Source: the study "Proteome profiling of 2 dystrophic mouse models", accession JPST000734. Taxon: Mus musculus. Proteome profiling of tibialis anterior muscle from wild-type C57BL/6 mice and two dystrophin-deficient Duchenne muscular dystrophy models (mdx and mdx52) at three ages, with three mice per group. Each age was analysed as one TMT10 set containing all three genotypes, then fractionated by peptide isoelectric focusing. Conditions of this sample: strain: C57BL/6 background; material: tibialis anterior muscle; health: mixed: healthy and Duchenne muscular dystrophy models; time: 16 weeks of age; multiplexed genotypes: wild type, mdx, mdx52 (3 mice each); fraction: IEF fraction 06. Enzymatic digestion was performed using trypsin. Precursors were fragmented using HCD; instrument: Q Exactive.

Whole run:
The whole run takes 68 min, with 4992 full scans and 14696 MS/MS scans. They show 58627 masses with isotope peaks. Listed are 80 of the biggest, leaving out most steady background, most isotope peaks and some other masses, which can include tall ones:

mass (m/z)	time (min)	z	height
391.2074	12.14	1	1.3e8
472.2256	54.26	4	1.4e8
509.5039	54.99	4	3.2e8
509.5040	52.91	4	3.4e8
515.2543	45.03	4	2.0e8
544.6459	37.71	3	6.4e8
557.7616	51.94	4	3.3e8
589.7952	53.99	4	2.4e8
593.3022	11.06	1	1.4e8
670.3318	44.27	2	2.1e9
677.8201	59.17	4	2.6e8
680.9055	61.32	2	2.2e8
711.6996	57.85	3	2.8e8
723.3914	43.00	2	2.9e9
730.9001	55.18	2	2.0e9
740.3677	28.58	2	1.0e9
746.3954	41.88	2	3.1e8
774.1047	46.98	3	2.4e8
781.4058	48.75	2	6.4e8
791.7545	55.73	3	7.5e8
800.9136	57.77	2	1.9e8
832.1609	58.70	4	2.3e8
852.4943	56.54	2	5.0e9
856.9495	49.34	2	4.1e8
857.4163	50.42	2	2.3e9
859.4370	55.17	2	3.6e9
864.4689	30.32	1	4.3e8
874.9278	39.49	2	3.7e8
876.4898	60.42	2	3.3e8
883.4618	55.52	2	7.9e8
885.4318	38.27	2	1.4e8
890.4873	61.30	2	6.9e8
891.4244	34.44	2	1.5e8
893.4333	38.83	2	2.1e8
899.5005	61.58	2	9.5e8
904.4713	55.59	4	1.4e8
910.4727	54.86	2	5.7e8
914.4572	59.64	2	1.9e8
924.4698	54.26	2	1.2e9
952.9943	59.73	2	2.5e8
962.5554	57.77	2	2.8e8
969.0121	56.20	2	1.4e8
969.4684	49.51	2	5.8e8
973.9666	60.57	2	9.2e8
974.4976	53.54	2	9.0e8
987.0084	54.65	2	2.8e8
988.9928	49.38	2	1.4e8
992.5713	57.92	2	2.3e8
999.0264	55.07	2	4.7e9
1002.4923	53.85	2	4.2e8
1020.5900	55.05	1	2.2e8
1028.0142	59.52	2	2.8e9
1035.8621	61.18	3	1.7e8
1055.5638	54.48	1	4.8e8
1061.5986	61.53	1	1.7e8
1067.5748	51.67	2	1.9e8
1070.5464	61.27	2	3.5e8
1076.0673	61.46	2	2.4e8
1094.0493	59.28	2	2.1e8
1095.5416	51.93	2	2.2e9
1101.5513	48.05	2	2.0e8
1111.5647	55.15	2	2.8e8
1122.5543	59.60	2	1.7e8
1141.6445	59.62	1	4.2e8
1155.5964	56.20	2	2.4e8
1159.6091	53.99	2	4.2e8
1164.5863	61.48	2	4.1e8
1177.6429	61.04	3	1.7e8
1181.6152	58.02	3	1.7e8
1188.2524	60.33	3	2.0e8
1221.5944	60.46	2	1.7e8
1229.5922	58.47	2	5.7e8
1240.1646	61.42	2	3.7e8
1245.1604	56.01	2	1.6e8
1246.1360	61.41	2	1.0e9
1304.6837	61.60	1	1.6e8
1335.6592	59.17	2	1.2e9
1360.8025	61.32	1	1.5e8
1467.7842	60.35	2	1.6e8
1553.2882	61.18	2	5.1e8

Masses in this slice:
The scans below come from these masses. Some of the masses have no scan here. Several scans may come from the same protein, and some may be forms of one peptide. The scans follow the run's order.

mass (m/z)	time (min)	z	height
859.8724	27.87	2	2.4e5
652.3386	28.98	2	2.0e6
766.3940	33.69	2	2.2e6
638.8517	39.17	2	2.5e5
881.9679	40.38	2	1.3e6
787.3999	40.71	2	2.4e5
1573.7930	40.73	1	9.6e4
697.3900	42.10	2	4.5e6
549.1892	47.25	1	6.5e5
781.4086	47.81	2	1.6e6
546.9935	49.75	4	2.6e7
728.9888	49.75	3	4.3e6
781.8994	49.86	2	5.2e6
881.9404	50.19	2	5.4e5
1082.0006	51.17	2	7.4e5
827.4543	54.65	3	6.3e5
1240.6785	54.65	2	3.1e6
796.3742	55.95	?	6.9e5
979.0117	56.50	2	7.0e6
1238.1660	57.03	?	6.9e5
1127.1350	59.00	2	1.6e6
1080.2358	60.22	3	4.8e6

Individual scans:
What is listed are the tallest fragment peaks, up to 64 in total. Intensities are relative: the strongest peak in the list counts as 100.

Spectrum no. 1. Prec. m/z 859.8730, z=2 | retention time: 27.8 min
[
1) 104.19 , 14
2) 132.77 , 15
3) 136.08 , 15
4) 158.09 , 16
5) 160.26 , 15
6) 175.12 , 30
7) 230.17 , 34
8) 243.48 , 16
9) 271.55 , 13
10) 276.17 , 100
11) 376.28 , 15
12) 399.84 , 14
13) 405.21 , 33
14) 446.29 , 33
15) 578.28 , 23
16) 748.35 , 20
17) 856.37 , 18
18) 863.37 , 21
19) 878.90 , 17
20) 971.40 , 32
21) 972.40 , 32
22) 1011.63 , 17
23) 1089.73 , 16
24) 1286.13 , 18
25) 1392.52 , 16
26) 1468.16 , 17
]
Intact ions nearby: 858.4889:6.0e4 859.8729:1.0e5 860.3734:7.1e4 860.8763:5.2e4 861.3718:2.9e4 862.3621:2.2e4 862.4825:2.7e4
Identified fragments: 175.12 y(1), 276.17 y(2), 405.21 y(3), 748.35 y(6), 863.37 y(7), 578.28 b(3), 856.37 b(5), 971.40 b(6), 158.09 y(1)-NH3, 136.08 immonium Y, 230.17 intact tag, 972.40 b(6) M+1
Candidates, best first:
#1 [TMT6plex]-AM[Dioxidation]NYDDEVDETR (prob. 85%)

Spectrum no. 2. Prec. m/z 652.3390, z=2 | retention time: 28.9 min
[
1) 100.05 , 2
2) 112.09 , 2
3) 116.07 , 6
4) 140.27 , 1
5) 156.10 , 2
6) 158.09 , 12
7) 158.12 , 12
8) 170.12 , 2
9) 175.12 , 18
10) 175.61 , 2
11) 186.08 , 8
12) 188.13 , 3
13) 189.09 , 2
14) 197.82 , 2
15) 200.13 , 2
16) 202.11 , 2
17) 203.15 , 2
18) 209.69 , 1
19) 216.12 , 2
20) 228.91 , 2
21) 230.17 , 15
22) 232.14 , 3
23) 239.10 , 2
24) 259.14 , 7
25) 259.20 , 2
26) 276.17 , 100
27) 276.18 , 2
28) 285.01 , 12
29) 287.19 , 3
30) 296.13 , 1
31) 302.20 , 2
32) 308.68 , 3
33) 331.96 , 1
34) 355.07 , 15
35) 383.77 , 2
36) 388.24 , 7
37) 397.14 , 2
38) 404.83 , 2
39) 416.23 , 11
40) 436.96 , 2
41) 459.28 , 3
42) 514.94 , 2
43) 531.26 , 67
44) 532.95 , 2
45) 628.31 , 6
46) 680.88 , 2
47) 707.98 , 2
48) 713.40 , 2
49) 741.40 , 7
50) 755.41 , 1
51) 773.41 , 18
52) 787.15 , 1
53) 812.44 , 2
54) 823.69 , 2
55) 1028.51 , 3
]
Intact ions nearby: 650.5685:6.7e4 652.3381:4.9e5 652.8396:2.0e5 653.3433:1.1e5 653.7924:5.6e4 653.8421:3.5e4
Identified fragments: 175.12 y(1), 276.17 y(2), 773.41 y(7), 287.19 b(1), 416.23 b(2), 531.26 b(3), 628.31 b(4), 741.40 b(5), 812.44 b(6), 1028.51 b(8), 158.09 y(1)-NH3, 259.14 y(2)-NH3, 755.41 y(7)-H2O, 259.20 a(1), 388.24 a(2), 713.40 a(5), 112.09 immonium R-NH3, 230.17 intact tag
Candidates, best first:
#1 [TMT6plex]-GEDPLATDTR (prob. 99%)

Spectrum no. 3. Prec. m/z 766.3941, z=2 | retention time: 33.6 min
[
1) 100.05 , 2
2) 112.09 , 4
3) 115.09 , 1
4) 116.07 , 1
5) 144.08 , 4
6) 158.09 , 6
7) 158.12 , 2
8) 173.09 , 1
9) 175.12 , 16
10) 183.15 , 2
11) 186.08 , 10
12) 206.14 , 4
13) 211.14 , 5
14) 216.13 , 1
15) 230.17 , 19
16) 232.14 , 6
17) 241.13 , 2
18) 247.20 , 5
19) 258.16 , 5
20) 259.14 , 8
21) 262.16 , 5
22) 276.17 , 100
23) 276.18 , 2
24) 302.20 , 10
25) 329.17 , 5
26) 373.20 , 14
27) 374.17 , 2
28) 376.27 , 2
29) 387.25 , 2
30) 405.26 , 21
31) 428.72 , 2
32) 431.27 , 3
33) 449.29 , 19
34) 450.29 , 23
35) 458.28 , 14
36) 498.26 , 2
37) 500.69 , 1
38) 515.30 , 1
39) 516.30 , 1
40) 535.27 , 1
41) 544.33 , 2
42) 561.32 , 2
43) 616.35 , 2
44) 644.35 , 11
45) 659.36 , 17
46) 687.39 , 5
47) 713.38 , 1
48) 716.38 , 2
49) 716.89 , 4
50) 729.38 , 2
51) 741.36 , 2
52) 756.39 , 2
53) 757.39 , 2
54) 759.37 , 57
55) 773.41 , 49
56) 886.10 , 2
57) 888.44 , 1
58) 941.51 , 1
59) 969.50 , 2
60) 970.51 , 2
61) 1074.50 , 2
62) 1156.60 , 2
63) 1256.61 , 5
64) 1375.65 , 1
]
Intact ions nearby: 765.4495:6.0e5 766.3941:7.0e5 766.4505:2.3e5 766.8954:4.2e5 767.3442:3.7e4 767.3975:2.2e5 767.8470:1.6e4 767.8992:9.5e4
Compared with scan 2, the neutral mass is about 228.11 Da heavier. The peaks in common include scan 2's y(1), y(2) and y(7). Moved by the same mass: scan 2's b(1) to 515.30 (b(2) here), b(2) to 644.35 (b(3) here), b(3) to 759.37 (b(4) here), b(5) to 969.50 (b(6) here), b(8) to 1256.61 (b(9) here).
Identified fragments: 175.12 y(1), 276.17 y(2), 773.41 y(7), 888.44 y(8), 1074.50 y(10), 458.28 b(1), 515.30 b(2), 644.35 b(3), 759.37 b(4), 428.72 b(5)(2+), 969.50 b(6), 1256.61 b(9), 158.09 y(1)-NH3, 258.16 y(2)-H2O, 259.14 y(2)-NH3, 374.17 y(3)-NH3, 756.39 y(7)-NH3, 741.36 b(4)-H2O, 616.35 a(3), 941.51 a(6), 757.39 p-H2O(2+), 173.09 int. AT, 183.15 int. PL-CO, 211.14 int. PL, 498.26 int. PLATD, 112.09 immonium R-NH3, 230.17 intact tag, 970.51 b(6) M+1
Candidates, best first:
#1 [TMT6plex]-K[Succinyl]GEDPLATDTR (prob. 90%)

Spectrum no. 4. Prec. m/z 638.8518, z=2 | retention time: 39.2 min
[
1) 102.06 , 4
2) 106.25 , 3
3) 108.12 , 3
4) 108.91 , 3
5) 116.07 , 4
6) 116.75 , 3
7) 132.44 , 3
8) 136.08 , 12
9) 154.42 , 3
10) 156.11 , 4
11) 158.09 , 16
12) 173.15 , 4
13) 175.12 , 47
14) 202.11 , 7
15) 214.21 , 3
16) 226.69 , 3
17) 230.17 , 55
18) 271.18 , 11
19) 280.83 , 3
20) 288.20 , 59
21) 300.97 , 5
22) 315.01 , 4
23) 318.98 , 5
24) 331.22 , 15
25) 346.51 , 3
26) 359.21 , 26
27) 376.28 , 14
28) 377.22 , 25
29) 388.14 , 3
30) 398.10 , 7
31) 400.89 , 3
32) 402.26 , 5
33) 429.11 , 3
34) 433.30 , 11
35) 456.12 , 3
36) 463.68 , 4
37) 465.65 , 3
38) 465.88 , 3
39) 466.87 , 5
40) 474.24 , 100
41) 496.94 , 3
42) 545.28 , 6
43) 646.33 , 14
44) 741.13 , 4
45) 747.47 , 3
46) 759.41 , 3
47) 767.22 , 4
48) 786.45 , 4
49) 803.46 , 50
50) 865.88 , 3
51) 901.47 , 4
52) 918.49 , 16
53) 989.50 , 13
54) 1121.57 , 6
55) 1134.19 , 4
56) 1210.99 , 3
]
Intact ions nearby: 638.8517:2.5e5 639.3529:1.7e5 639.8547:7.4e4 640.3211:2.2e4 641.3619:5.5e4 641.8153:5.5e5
Identified fragments: 175.12 y(1), 288.20 y(2), 803.46 y(7), 918.49 y(8), 359.21 b(1), 474.24 b(2), 545.28 b(3), 646.33 b(4), 759.41 b(5), 989.50 b(7), 158.09 y(1)-NH3, 271.18 y(2)-NH3, 331.22 a(1), 102.06 immonium E, 230.17 intact tag
Candidates, best first:
#1 [TMT6plex]-EN[Deamidated]ATLTELR (prob. 99%)

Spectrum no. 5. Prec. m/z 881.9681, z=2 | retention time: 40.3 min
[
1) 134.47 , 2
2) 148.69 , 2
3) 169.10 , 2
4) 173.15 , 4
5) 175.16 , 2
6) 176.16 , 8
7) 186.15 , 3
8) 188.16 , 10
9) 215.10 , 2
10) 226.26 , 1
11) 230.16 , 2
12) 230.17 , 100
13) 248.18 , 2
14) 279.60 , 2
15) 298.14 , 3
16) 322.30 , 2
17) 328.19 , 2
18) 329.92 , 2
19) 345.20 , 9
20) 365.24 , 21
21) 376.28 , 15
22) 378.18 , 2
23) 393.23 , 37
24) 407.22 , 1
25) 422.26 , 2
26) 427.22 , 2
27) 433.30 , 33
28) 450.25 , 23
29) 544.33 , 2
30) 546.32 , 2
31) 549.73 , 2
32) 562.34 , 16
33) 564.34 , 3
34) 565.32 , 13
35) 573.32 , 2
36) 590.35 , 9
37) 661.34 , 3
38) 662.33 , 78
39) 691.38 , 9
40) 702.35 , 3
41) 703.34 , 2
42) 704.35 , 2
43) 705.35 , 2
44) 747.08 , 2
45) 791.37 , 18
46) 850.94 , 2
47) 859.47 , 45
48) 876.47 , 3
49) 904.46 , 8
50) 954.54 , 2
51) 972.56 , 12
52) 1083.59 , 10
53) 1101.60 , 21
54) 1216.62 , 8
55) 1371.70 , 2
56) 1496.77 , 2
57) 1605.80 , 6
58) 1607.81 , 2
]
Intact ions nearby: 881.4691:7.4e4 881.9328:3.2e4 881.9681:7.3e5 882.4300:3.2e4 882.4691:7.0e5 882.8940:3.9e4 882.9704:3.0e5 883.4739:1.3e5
Identified fragments: 376.28 y(1), 433.30 y(2), 562.34 y(3), 691.38 y(4), 859.47 y(6), 972.56 y(7), 1101.60 y(8), 1216.62 y(9), 393.23 b(1), 450.25 b(2), 662.33 b(4), 791.37 b(5), 904.46 b(6), 544.33 y(3)-H2O, 954.54 y(7)-H2O, 1083.59 y(8)-H2O, 365.24 a(1), 422.26 a(2), 876.47 a(6), 169.10 int. PA, 298.14 int. PAE, 230.17 intact tag
Candidates, best first:
#1 [TMT6plex]-YGPN[Deamidated]ELPAEEGK[TMT6plex] (prob. 99%)

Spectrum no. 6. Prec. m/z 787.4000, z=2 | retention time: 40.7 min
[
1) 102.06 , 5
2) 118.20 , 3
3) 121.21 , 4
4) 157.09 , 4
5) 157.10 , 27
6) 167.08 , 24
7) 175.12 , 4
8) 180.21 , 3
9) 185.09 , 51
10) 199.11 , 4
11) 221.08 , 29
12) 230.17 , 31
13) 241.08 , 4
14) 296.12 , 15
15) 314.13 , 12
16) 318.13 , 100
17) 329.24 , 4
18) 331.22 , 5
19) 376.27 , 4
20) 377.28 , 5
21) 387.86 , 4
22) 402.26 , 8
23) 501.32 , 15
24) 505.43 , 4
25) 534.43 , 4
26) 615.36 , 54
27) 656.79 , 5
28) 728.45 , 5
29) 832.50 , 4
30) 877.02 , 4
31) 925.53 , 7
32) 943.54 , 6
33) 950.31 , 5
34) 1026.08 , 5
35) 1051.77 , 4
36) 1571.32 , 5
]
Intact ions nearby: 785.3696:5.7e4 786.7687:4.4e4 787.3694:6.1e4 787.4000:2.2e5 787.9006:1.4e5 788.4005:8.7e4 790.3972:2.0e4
Identified fragments: 221.08 y(2), 318.13 y(3), 331.22 b(1), 402.26 b(2), 501.32 b(3), 615.36 b(4), 728.45 b(5), 943.54 b(7), 925.53 b(7)-H2O, 157.10 int. PS-CO, 167.08 int. PS-H2O, 185.09 int. PS, 296.12 int. PSE-H2O, 314.13 int. PSE, 102.06 immonium E, 230.17 intact tag
Candidates, best first:
#1 [TMT6plex]-TAVNISQPSEPSD (prob. 99%)

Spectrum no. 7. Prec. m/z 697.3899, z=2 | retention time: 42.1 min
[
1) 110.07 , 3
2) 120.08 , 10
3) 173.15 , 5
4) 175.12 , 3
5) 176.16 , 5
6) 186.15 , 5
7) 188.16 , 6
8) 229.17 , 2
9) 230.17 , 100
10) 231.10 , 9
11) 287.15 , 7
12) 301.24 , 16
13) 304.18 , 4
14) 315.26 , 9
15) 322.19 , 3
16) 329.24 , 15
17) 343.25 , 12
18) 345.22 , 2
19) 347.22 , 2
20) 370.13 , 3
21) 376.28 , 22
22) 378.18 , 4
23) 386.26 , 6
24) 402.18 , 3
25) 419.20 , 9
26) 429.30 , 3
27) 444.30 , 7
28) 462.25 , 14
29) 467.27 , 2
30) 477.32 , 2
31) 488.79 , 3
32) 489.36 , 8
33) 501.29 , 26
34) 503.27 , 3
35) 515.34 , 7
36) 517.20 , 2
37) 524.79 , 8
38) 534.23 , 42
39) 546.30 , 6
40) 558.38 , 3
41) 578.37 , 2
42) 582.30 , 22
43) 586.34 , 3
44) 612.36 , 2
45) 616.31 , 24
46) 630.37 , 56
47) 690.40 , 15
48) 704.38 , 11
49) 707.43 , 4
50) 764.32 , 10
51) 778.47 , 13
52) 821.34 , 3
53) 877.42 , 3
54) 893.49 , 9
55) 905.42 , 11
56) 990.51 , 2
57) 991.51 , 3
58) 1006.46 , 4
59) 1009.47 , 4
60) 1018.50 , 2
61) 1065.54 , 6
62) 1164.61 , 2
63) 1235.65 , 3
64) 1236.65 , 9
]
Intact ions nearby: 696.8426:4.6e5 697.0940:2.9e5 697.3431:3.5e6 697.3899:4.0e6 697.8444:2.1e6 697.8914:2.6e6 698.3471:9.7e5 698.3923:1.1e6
Identified fragments: 376.28 y(1), 489.36 y(2), 707.43 y(3), 778.47 y(4), 893.49 y(5), 1065.54 y(7), 329.24 b(1), 386.26 b(2), 501.29 b(3), 616.31 b(4), 905.42 b(6), 1018.50 b(7), 690.40 y(3)-NH3, 990.51 y(6)-H2O, 301.24 a(1), 877.42 a(6), 230.17 intact tag
Candidates, best first:
#1 [TMT6plex]-VGDDAW[Dioxidation]IK[TMT6plex] (prob. 90%)

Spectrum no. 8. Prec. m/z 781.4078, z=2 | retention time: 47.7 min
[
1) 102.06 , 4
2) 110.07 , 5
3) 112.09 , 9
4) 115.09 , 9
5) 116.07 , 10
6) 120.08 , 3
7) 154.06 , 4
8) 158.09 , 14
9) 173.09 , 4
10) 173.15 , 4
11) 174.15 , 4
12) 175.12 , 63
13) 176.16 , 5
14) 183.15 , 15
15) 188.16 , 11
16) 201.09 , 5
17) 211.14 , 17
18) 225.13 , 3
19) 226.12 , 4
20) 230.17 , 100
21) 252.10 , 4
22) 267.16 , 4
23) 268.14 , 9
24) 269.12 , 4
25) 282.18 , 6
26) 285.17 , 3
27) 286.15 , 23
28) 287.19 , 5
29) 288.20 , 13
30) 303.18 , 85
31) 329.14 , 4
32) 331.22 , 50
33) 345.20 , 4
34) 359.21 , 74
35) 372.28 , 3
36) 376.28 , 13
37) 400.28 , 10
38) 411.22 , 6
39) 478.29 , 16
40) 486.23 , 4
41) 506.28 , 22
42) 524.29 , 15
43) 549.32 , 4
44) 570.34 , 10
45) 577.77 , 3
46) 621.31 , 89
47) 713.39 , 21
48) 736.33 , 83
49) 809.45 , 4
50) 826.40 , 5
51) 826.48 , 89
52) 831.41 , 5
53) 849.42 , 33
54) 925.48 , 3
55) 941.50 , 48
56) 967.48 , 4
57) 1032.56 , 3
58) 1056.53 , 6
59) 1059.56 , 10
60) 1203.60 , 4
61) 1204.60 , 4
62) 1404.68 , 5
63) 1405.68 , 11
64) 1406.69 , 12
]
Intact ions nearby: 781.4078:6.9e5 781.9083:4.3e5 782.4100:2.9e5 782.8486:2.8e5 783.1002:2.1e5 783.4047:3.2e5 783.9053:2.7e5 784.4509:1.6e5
Identified fragments: 175.12 y(1), 303.18 y(2), 713.39 y(6), 826.48 y(7), 941.50 y(8), 1056.53 y(9), 1203.60 y(10), 359.21 b(1), 506.28 b(2), 621.31 b(3), 736.33 b(4), 849.42 b(5), 1059.56 b(7), 158.09 y(1)-NH3, 285.17 y(2)-H2O, 286.15 y(2)-NH3, 486.23 y(4)-NH3, 809.45 y(7)-NH3, 831.41 b(5)-H2O, 331.22 a(1), 478.29 a(2), 173.09 int. AE-CO, 183.15 int. LP-CO, 201.09 int. AE, 211.14 int. LP, 282.18 int. PLA, 329.14 int. AEQ, 411.22 int. PLAE, 102.06 immonium E, 112.09 immonium R-NH3, 120.08 immonium F, 230.17 intact tag, 1204.60 y(10) M+1
Candidates, best first:
#1 [TMT6plex]-EFDDLPLAEQR (prob. 99%)

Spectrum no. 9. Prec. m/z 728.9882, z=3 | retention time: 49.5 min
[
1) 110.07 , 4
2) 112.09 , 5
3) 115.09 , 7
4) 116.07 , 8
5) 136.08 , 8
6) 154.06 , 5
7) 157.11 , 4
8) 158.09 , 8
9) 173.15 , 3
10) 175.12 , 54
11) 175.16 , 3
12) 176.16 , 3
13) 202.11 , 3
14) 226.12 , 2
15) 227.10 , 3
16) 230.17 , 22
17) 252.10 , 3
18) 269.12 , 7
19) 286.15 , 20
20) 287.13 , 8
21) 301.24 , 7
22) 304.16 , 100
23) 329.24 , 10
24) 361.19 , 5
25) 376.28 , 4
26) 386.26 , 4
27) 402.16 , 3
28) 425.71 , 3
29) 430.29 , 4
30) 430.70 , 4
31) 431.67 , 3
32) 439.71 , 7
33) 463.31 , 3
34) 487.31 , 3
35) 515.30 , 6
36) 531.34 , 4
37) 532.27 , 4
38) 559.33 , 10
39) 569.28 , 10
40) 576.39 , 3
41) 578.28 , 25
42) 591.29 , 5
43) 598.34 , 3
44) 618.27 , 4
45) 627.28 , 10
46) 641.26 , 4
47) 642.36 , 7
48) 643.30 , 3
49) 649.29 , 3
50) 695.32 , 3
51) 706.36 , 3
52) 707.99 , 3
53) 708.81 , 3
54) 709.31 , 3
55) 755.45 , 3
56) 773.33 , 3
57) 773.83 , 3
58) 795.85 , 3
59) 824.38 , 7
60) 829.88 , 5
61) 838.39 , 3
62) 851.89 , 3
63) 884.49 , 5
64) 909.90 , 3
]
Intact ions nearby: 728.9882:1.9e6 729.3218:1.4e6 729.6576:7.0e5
Identified fragments: 175.12 y(1), 304.16 y(2), 532.27 y(4), 431.67 y(6)(2+), 329.24 b(1), 430.29 b(2), 559.33 b(3), 706.36 b(4), 157.11 y(1)-H2O, 158.09 y(1)-NH3, 286.15 y(2)-H2O, 287.13 y(2)-NH3, 402.16 y(3)-NH3, 642.36 b(4)-CH4SO, 755.45 b(5)-CH4SO, 884.49 b(6)-CH4SO, 301.24 a(1), 531.34 a(3), 112.09 immonium R-NH3, 136.08 immonium Y, 230.17 intact tag
Candidates, best first:
#1 [TMT6plex]-VTEM[Oxidation]LEYPDYELDER + a calcium ion in place of two protons (+37.947 Da) (site open) (prob. 90%)

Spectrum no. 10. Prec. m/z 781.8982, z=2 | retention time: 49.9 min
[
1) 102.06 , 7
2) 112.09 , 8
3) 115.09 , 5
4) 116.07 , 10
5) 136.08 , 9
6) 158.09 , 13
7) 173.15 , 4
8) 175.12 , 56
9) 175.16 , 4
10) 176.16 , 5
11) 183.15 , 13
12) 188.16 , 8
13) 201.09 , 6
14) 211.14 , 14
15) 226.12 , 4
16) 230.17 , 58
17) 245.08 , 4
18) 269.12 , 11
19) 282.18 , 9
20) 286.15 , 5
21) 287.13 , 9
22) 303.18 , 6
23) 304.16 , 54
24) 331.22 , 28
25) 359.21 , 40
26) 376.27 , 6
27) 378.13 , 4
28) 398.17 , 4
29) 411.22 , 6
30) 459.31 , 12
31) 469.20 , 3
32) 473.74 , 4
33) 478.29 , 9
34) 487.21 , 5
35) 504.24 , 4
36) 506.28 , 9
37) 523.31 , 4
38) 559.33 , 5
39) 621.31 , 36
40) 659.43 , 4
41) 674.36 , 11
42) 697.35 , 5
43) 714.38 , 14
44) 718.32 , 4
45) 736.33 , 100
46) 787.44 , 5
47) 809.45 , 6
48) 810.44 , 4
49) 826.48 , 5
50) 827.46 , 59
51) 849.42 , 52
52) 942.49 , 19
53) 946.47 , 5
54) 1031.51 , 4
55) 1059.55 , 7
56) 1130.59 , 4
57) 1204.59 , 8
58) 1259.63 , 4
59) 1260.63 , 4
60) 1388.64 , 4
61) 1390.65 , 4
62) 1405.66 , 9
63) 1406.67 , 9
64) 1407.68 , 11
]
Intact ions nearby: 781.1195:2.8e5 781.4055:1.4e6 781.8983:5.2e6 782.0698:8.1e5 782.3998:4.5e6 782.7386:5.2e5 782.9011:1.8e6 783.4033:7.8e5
Compared with scan 8, the neutral mass is about 0.98 Da heavier. Shared peaks include scan 8's b(1), b(2), b(3), b(4), b(5), b(7) and y(1). Moved by the same mass: that scan's y(2) to 304.16, y(6) to 714.38, y(7) to 827.46, y(8) to 942.49, y(10) to 1204.59.
Identified fragments: 175.12 y(1), 304.16 y(2), 504.24 y(4), 714.38 y(6), 827.46 y(7), 942.49 y(8), 1204.59 y(10), 359.21 b(1), 506.28 b(2), 621.31 b(3), 736.33 b(4), 849.42 b(5), 946.47 b(6), 1059.55 b(7), 1130.59 b(8), 1259.63 b(9), 158.09 y(1)-NH3, 286.15 y(2)-H2O, 287.13 y(2)-NH3, 487.21 y(4)-NH3, 697.35 y(6)-NH3, 809.45 y(7)-H2O, 718.32 b(4)-H2O, 331.22 a(1), 478.29 a(2), 183.15 int. LP-CO, 201.09 int. AE, 211.14 int. LP, 282.18 int. PLA, 378.13 int. FDD, 411.22 int. PLAE, 102.06 immonium E, 112.09 immonium R-NH3, 230.17 intact tag, 1260.63 b(9) M+1
Candidates, best first:
#1 [TMT6plex]-EFDDLPLAEQ[Deamidated]R (prob. 99%)

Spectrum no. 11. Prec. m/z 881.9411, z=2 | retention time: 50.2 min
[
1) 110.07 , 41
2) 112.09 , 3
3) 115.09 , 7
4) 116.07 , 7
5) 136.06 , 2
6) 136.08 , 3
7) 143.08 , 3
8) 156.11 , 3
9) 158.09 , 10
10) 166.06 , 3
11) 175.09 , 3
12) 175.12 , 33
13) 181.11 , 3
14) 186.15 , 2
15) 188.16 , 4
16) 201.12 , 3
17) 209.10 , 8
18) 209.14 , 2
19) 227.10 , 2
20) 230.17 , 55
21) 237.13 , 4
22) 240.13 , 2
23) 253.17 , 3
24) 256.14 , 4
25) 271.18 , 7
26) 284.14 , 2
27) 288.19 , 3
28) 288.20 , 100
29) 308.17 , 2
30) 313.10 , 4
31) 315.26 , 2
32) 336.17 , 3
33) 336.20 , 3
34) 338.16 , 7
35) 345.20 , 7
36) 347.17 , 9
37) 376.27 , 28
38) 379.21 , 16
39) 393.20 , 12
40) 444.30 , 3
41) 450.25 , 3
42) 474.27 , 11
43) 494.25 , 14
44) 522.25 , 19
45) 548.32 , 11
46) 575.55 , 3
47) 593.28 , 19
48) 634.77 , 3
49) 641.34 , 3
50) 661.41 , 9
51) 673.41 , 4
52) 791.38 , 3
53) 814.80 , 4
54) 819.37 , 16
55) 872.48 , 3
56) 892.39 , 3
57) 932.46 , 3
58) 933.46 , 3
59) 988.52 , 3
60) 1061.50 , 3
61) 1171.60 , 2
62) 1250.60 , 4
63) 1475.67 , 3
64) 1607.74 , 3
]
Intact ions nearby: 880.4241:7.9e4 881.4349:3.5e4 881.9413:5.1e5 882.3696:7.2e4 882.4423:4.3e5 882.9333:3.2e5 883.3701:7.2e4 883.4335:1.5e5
Identified fragments: 175.12 y(1), 288.20 y(2), 474.27 y(4), 393.20 b(1), 522.25 b(2), 593.28 b(3), 819.37 b(5), 932.46 b(6), 1061.50 b(7), 1475.67 b(11), 158.09 y(1)-NH3, 271.18 y(2)-NH3, 494.25 a(2), 791.38 a(5), 227.10 int. PE, 112.09 immonium R-NH3, 230.17 intact tag, 933.46 b(6) M+1
Candidates, best first:
#1 [TMT6plex]-M[Dioxidation]EAPEIELDADLR (prob. 90%)

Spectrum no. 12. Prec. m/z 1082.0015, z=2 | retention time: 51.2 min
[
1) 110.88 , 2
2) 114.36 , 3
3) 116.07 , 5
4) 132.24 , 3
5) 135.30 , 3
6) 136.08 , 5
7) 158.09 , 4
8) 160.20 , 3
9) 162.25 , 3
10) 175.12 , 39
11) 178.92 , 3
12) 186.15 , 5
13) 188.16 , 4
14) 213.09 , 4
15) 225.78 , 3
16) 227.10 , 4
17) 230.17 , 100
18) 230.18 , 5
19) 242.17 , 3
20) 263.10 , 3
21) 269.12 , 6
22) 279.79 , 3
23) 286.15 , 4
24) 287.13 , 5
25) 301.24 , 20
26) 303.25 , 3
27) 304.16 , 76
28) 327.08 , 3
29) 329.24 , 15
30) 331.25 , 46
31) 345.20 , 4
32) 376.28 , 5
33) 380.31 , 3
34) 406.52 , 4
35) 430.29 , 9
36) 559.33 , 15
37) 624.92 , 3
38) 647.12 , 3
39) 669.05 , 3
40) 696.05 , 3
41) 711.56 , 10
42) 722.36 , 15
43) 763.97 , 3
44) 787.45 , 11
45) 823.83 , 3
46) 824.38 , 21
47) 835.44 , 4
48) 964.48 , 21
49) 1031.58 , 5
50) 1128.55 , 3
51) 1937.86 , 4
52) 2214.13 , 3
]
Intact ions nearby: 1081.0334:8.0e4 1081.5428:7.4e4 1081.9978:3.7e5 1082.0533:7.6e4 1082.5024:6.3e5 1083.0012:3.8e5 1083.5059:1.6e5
Compared with scan 9, the neutral mass is about 21.95 Da lighter. Shared peaks include scan 9's b(1), b(2), b(3), y(1) and y(2).
Identified fragments: 175.12 y(1), 304.16 y(2), 824.38 y(6), 329.24 b(1), 430.29 b(2), 559.33 b(3), 722.36 b(4), 835.44 b(5), 964.48 b(6), 158.09 y(1)-NH3, 286.15 y(2)-H2O, 287.13 y(2)-NH3, 301.24 a(1), 213.09 int. PD, 136.08 immonium Y, 230.17 intact tag
Candidates, best first:
#1 [TMT6plex]-VTEM[Dioxidation]LEYPDYELDER (prob. 90%)

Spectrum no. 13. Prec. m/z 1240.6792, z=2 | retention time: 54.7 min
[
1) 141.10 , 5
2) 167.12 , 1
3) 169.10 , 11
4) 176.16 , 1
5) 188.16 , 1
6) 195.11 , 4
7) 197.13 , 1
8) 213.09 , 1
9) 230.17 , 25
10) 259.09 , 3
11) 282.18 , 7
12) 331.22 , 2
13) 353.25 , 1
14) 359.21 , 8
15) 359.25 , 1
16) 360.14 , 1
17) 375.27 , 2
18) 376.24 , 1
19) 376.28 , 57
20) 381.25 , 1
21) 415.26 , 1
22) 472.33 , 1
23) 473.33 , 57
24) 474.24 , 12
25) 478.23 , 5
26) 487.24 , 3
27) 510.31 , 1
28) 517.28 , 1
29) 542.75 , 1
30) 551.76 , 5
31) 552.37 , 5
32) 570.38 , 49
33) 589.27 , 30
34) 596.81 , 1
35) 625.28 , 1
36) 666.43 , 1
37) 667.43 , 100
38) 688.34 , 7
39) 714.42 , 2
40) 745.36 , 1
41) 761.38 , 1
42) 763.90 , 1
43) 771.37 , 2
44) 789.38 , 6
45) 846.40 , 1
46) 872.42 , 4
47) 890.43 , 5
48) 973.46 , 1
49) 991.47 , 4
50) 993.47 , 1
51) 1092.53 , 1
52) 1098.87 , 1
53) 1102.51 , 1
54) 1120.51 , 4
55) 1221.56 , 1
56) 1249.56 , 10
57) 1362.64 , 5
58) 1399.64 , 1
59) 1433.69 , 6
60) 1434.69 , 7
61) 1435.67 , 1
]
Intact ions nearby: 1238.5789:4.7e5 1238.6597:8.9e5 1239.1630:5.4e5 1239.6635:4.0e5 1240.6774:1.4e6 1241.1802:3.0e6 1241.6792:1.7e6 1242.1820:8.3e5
Identified fragments: 376.28 y(1), 473.33 y(2), 570.38 y(3), 667.43 y(4), 359.21 b(1), 474.24 b(2), 589.27 b(3), 688.34 b(4), 789.38 b(5), 890.43 b(6), 991.47 b(7), 1120.51 b(8), 1249.56 b(9), 1362.64 b(10), 1433.69 b(11), 359.25 y(1)-NH3, 552.37 y(3)-H2O, 771.37 b(5)-H2O, 872.42 b(6)-H2O, 973.46 b(7)-H2O, 1102.51 b(8)-H2O, 331.22 a(1), 761.38 a(5), 1092.53 a(8), 1221.56 a(9), 141.10 int. AP-CO, 167.12 int. PP-CO, 169.10 int. AP, 195.11 int. PP, 197.13 int. VP, 259.09 int. EE, 282.18 int. LAP, 360.14 int. TEE, 381.25 int. PALV, 230.17 intact tag, 1434.69 b(11) M+1
Candidates, best first:
#1 [TMT6plex]-EDDVTTTEELAPALVPPPK[TMT6plex] (prob. 99%)

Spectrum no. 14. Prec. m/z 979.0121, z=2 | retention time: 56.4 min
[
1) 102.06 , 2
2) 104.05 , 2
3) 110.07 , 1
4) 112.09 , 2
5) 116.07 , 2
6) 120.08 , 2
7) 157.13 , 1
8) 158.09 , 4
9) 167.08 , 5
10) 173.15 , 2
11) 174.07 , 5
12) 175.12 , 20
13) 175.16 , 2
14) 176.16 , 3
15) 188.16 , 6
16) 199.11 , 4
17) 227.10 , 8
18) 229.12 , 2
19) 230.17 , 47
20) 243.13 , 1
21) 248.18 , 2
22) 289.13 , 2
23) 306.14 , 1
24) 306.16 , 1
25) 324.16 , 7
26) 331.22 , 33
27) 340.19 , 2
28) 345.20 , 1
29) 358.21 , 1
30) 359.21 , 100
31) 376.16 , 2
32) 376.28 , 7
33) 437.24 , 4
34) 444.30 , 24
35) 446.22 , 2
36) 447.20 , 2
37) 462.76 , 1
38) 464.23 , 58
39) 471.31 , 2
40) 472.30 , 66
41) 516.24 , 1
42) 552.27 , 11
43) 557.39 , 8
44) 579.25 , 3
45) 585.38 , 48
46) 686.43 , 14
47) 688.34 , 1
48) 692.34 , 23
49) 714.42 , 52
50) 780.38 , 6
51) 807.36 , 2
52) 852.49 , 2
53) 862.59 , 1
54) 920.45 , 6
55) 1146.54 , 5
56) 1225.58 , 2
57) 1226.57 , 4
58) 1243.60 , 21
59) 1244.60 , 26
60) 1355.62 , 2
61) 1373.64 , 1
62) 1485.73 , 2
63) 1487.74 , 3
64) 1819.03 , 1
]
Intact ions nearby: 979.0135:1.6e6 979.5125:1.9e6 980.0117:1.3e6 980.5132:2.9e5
Identified fragments: 175.12 y(1), 306.16 y(2), 464.23 y(4), 579.25 y(5), 692.34 y(6), 807.36 y(7), 920.45 y(8), 1146.54 y(10), 1243.60 y(11), 1485.73 y(13), 359.21 b(1), 472.30 b(2), 585.38 b(3), 714.42 b(4), 158.09 y(1)-NH3, 289.13 y(2)-NH3, 376.16 y(3)-NH3, 446.22 y(4)-H2O, 447.20 y(4)-NH3, 1225.58 y(11)-H2O, 1226.57 y(11)-NH3, 1355.62 y(12)-NH3, 331.22 a(1), 444.30 a(2), 557.39 a(3), 686.43 a(4), 199.11 int. EP-CO, 227.10 int. EP, 229.12 int. ID, 243.13 int. LE, 306.14 int. EPP-H2O, 324.16 int. EPP, 340.19 int. LEP, 437.24 int. LEPP, 552.27 int. PPEID, 102.06 immonium E, 104.05 immonium M, 112.09 immonium R-NH3, 230.17 intact tag, 1244.60 y(11) M+1
Candidates, best first:
#1 [TMT6plex]-EILEPPEIDLDASMR (prob. 99%)

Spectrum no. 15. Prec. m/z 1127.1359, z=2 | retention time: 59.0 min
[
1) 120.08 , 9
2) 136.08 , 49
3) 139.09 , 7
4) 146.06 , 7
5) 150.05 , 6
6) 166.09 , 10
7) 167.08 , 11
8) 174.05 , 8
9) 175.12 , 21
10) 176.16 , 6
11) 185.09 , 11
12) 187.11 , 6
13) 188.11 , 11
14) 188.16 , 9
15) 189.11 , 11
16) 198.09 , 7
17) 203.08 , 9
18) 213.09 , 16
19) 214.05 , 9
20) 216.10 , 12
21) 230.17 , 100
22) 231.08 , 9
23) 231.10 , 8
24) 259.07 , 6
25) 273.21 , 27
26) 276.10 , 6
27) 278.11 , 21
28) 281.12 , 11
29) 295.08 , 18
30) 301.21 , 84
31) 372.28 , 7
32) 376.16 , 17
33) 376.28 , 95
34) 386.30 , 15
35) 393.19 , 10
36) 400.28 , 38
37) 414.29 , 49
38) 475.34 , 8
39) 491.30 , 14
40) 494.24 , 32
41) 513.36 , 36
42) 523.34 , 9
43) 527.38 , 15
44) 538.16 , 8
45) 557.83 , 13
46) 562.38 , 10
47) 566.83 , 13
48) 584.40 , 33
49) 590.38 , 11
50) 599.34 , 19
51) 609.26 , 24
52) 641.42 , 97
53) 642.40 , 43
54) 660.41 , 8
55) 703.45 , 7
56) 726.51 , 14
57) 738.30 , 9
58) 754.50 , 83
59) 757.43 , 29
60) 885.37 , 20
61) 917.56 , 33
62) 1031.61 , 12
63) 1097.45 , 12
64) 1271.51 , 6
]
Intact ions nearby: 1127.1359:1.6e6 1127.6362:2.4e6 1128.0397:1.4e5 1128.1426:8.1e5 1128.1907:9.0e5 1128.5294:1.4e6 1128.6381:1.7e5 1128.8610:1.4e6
Identified fragments: 376.28 y(1), 491.30 y(2), 590.38 y(3), 703.45 y(4), 301.21 b(1), 414.29 b(2), 527.38 b(3), 642.40 b(4), 757.43 b(5), 273.21 a(1), 386.30 a(2), 136.08 immonium Y, 230.17 intact tag
Candidates, best first:
#1 [TMT6plex]-AIIDN[Deamidated]TESYSLLIVDK[TMT6plex] (prob. 99%)

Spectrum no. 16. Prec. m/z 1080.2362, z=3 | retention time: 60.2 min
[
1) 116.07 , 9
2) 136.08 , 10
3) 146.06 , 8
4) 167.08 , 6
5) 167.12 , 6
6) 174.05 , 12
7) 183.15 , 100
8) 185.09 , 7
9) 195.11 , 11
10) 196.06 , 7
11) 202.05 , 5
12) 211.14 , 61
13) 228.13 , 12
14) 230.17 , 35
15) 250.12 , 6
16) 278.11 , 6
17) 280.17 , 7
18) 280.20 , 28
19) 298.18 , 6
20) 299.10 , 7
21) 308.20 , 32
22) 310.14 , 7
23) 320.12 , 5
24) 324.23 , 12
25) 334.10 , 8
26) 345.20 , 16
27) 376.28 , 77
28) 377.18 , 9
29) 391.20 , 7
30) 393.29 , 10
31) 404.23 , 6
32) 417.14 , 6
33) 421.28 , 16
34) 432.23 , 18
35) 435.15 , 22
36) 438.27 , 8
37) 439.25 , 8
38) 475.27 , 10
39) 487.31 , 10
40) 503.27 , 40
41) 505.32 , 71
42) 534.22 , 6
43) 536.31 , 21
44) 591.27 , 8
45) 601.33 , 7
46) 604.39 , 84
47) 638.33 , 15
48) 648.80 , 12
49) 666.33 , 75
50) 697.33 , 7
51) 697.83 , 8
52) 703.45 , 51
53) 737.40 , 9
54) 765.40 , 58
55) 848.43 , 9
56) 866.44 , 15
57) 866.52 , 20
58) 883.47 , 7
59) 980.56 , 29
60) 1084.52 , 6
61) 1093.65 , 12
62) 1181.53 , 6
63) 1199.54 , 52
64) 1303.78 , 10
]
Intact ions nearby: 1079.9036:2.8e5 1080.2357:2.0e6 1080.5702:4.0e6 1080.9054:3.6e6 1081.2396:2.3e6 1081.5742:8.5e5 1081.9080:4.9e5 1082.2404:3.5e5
Identified fragments: 376.28 y(1), 505.32 y(2), 604.39 y(3), 703.45 y(4), 866.52 y(5), 980.56 y(6), 1093.65 y(7), 1303.78 y(9), 345.20 b(1), 432.23 b(2), 503.27 b(3), 666.33 b(4), 765.40 b(5), 866.44 b(6), 1084.52 b(7), 1199.54 b(8), 487.31 y(2)-H2O, 848.43 b(6)-H2O, 1181.53 b(8)-H2O, 404.23 a(2), 475.27 a(3), 638.33 a(4), 737.40 a(5), 167.08 int. SP-H2O, 167.12 int. PP-CO, 183.15 int. PI-CO, 185.09 int. SP, 195.11 int. PP, 211.14 int. PI, 228.13 int. IN, 250.12 int. NY-CO, 278.11 int. NY, 280.17 int. SPI-H2O, 298.18 int. SPI, 308.20 int. PPI, 310.14 int. DPP, 320.12 int. TW[Dioxidation], 324.23 int. PII, 334.10 int. W[Dioxidation]D, 377.18 int. NYV, 391.20 int. INY, 417.14 int. TW[Dioxidation]D-H2O, 421.28 int. PPII, 435.15 int. TW[Dioxidation]D, 438.27 int. PIIN, 439.25 int. PIID, 534.22 int. VTW[Dioxidation]D, 536.31 int. PPIID, 601.33 int. PIINY, 136.08 immonium Y, 230.17 intact tag
Candidates, best first:
#1 [TMT6plex]-DSAYVTW[Dioxidation]DPPIIDGGSPIINYVVEK[TMT6plex] (prob. 90%)

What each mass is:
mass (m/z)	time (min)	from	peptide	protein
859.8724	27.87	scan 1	[TMT6plex]-AM[Dioxidation]NYDDEVDETR	Ttn
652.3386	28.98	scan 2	[TMT6plex]-GEDPLATDTR	Ttn
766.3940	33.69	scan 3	[TMT6plex]-K[Succinyl]GEDPLATDTR	Ttn
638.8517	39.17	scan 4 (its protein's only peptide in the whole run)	[TMT6plex]-EN[Deamidated]ATLTELR	Tmod4 (rests on one peptide)
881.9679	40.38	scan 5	[TMT6plex]-YGPN[Deamidated]ELPAEEGK[TMT6plex]	Atp2a1
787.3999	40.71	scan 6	[TMT6plex]-TAVNISQPSEPSD	Ttn
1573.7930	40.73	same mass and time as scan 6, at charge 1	[TMT6plex]-TAVNISQPSEPSD	Ttn
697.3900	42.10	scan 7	[TMT6plex]-VGDDAW[Dioxidation]IK[TMT6plex]	Ttn
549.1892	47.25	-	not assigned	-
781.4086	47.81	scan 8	[TMT6plex]-EFDDLPLAEQR	Atp2a1
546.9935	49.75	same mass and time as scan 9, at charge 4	[TMT6plex]-VTEM[Oxidation]LEYPDYELDER + a calcium ion in place of two protons (+37.947 Da) (site open)	Ttn
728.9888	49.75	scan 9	[TMT6plex]-VTEM[Oxidation]LEYPDYELDER and a calcium ion in place of two protons (+37.947 Da), position not fixed by the fragments	Ttn
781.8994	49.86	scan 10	[TMT6plex]-EFDDLPLAEQ[Deamidated]R	Atp2a1
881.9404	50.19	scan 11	[TMT6plex]-M[Dioxidation]EAPEIELDADLR	Ttn
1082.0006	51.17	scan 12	[TMT6plex]-VTEM[Dioxidation]LEYPDYELDER	Ttn
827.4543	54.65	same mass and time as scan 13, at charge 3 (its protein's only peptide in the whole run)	[TMT6plex]-EDDVTTTEELAPALVPPPK[TMT6plex]	Adipoq (rests on one peptide)
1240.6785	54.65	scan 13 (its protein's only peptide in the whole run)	[TMT6plex]-EDDVTTTEELAPALVPPPK[TMT6plex]	Adipoq (rests on one peptide)
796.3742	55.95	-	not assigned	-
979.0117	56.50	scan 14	[TMT6plex]-EILEPPEIDLDASMR	Ttn
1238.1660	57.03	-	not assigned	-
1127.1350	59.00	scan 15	[TMT6plex]-AIIDN[Deamidated]TESYSLLIVDK[TMT6plex]	Ttn
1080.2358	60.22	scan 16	[TMT6plex]-DSAYVTW[Dioxidation]DPPIIDGGSPIINYVVEK[TMT6plex]	Ttn

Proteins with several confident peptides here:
- Scans 1, 2, 3, 6, 7, 9, 11, 12, 14, 15 and 16: 10 peptides of Titin (Ttn, A2ASS6). These scans cover residues 20388-20402, 21059-21071, 21590-21614, 21807-21817, 22503-22510, 26891-26903, 31280-31295, 31916-31930 and 33010-33021 of its 35213 residues.
- Scans 5, 8 and 10: 2 peptides of Sarcoplasmic/endoplasmic reticulum calcium ATPase 1 (Atp2a1, Q8R429). These scans cover residues 36-47 and 657-667 of its 994 residues.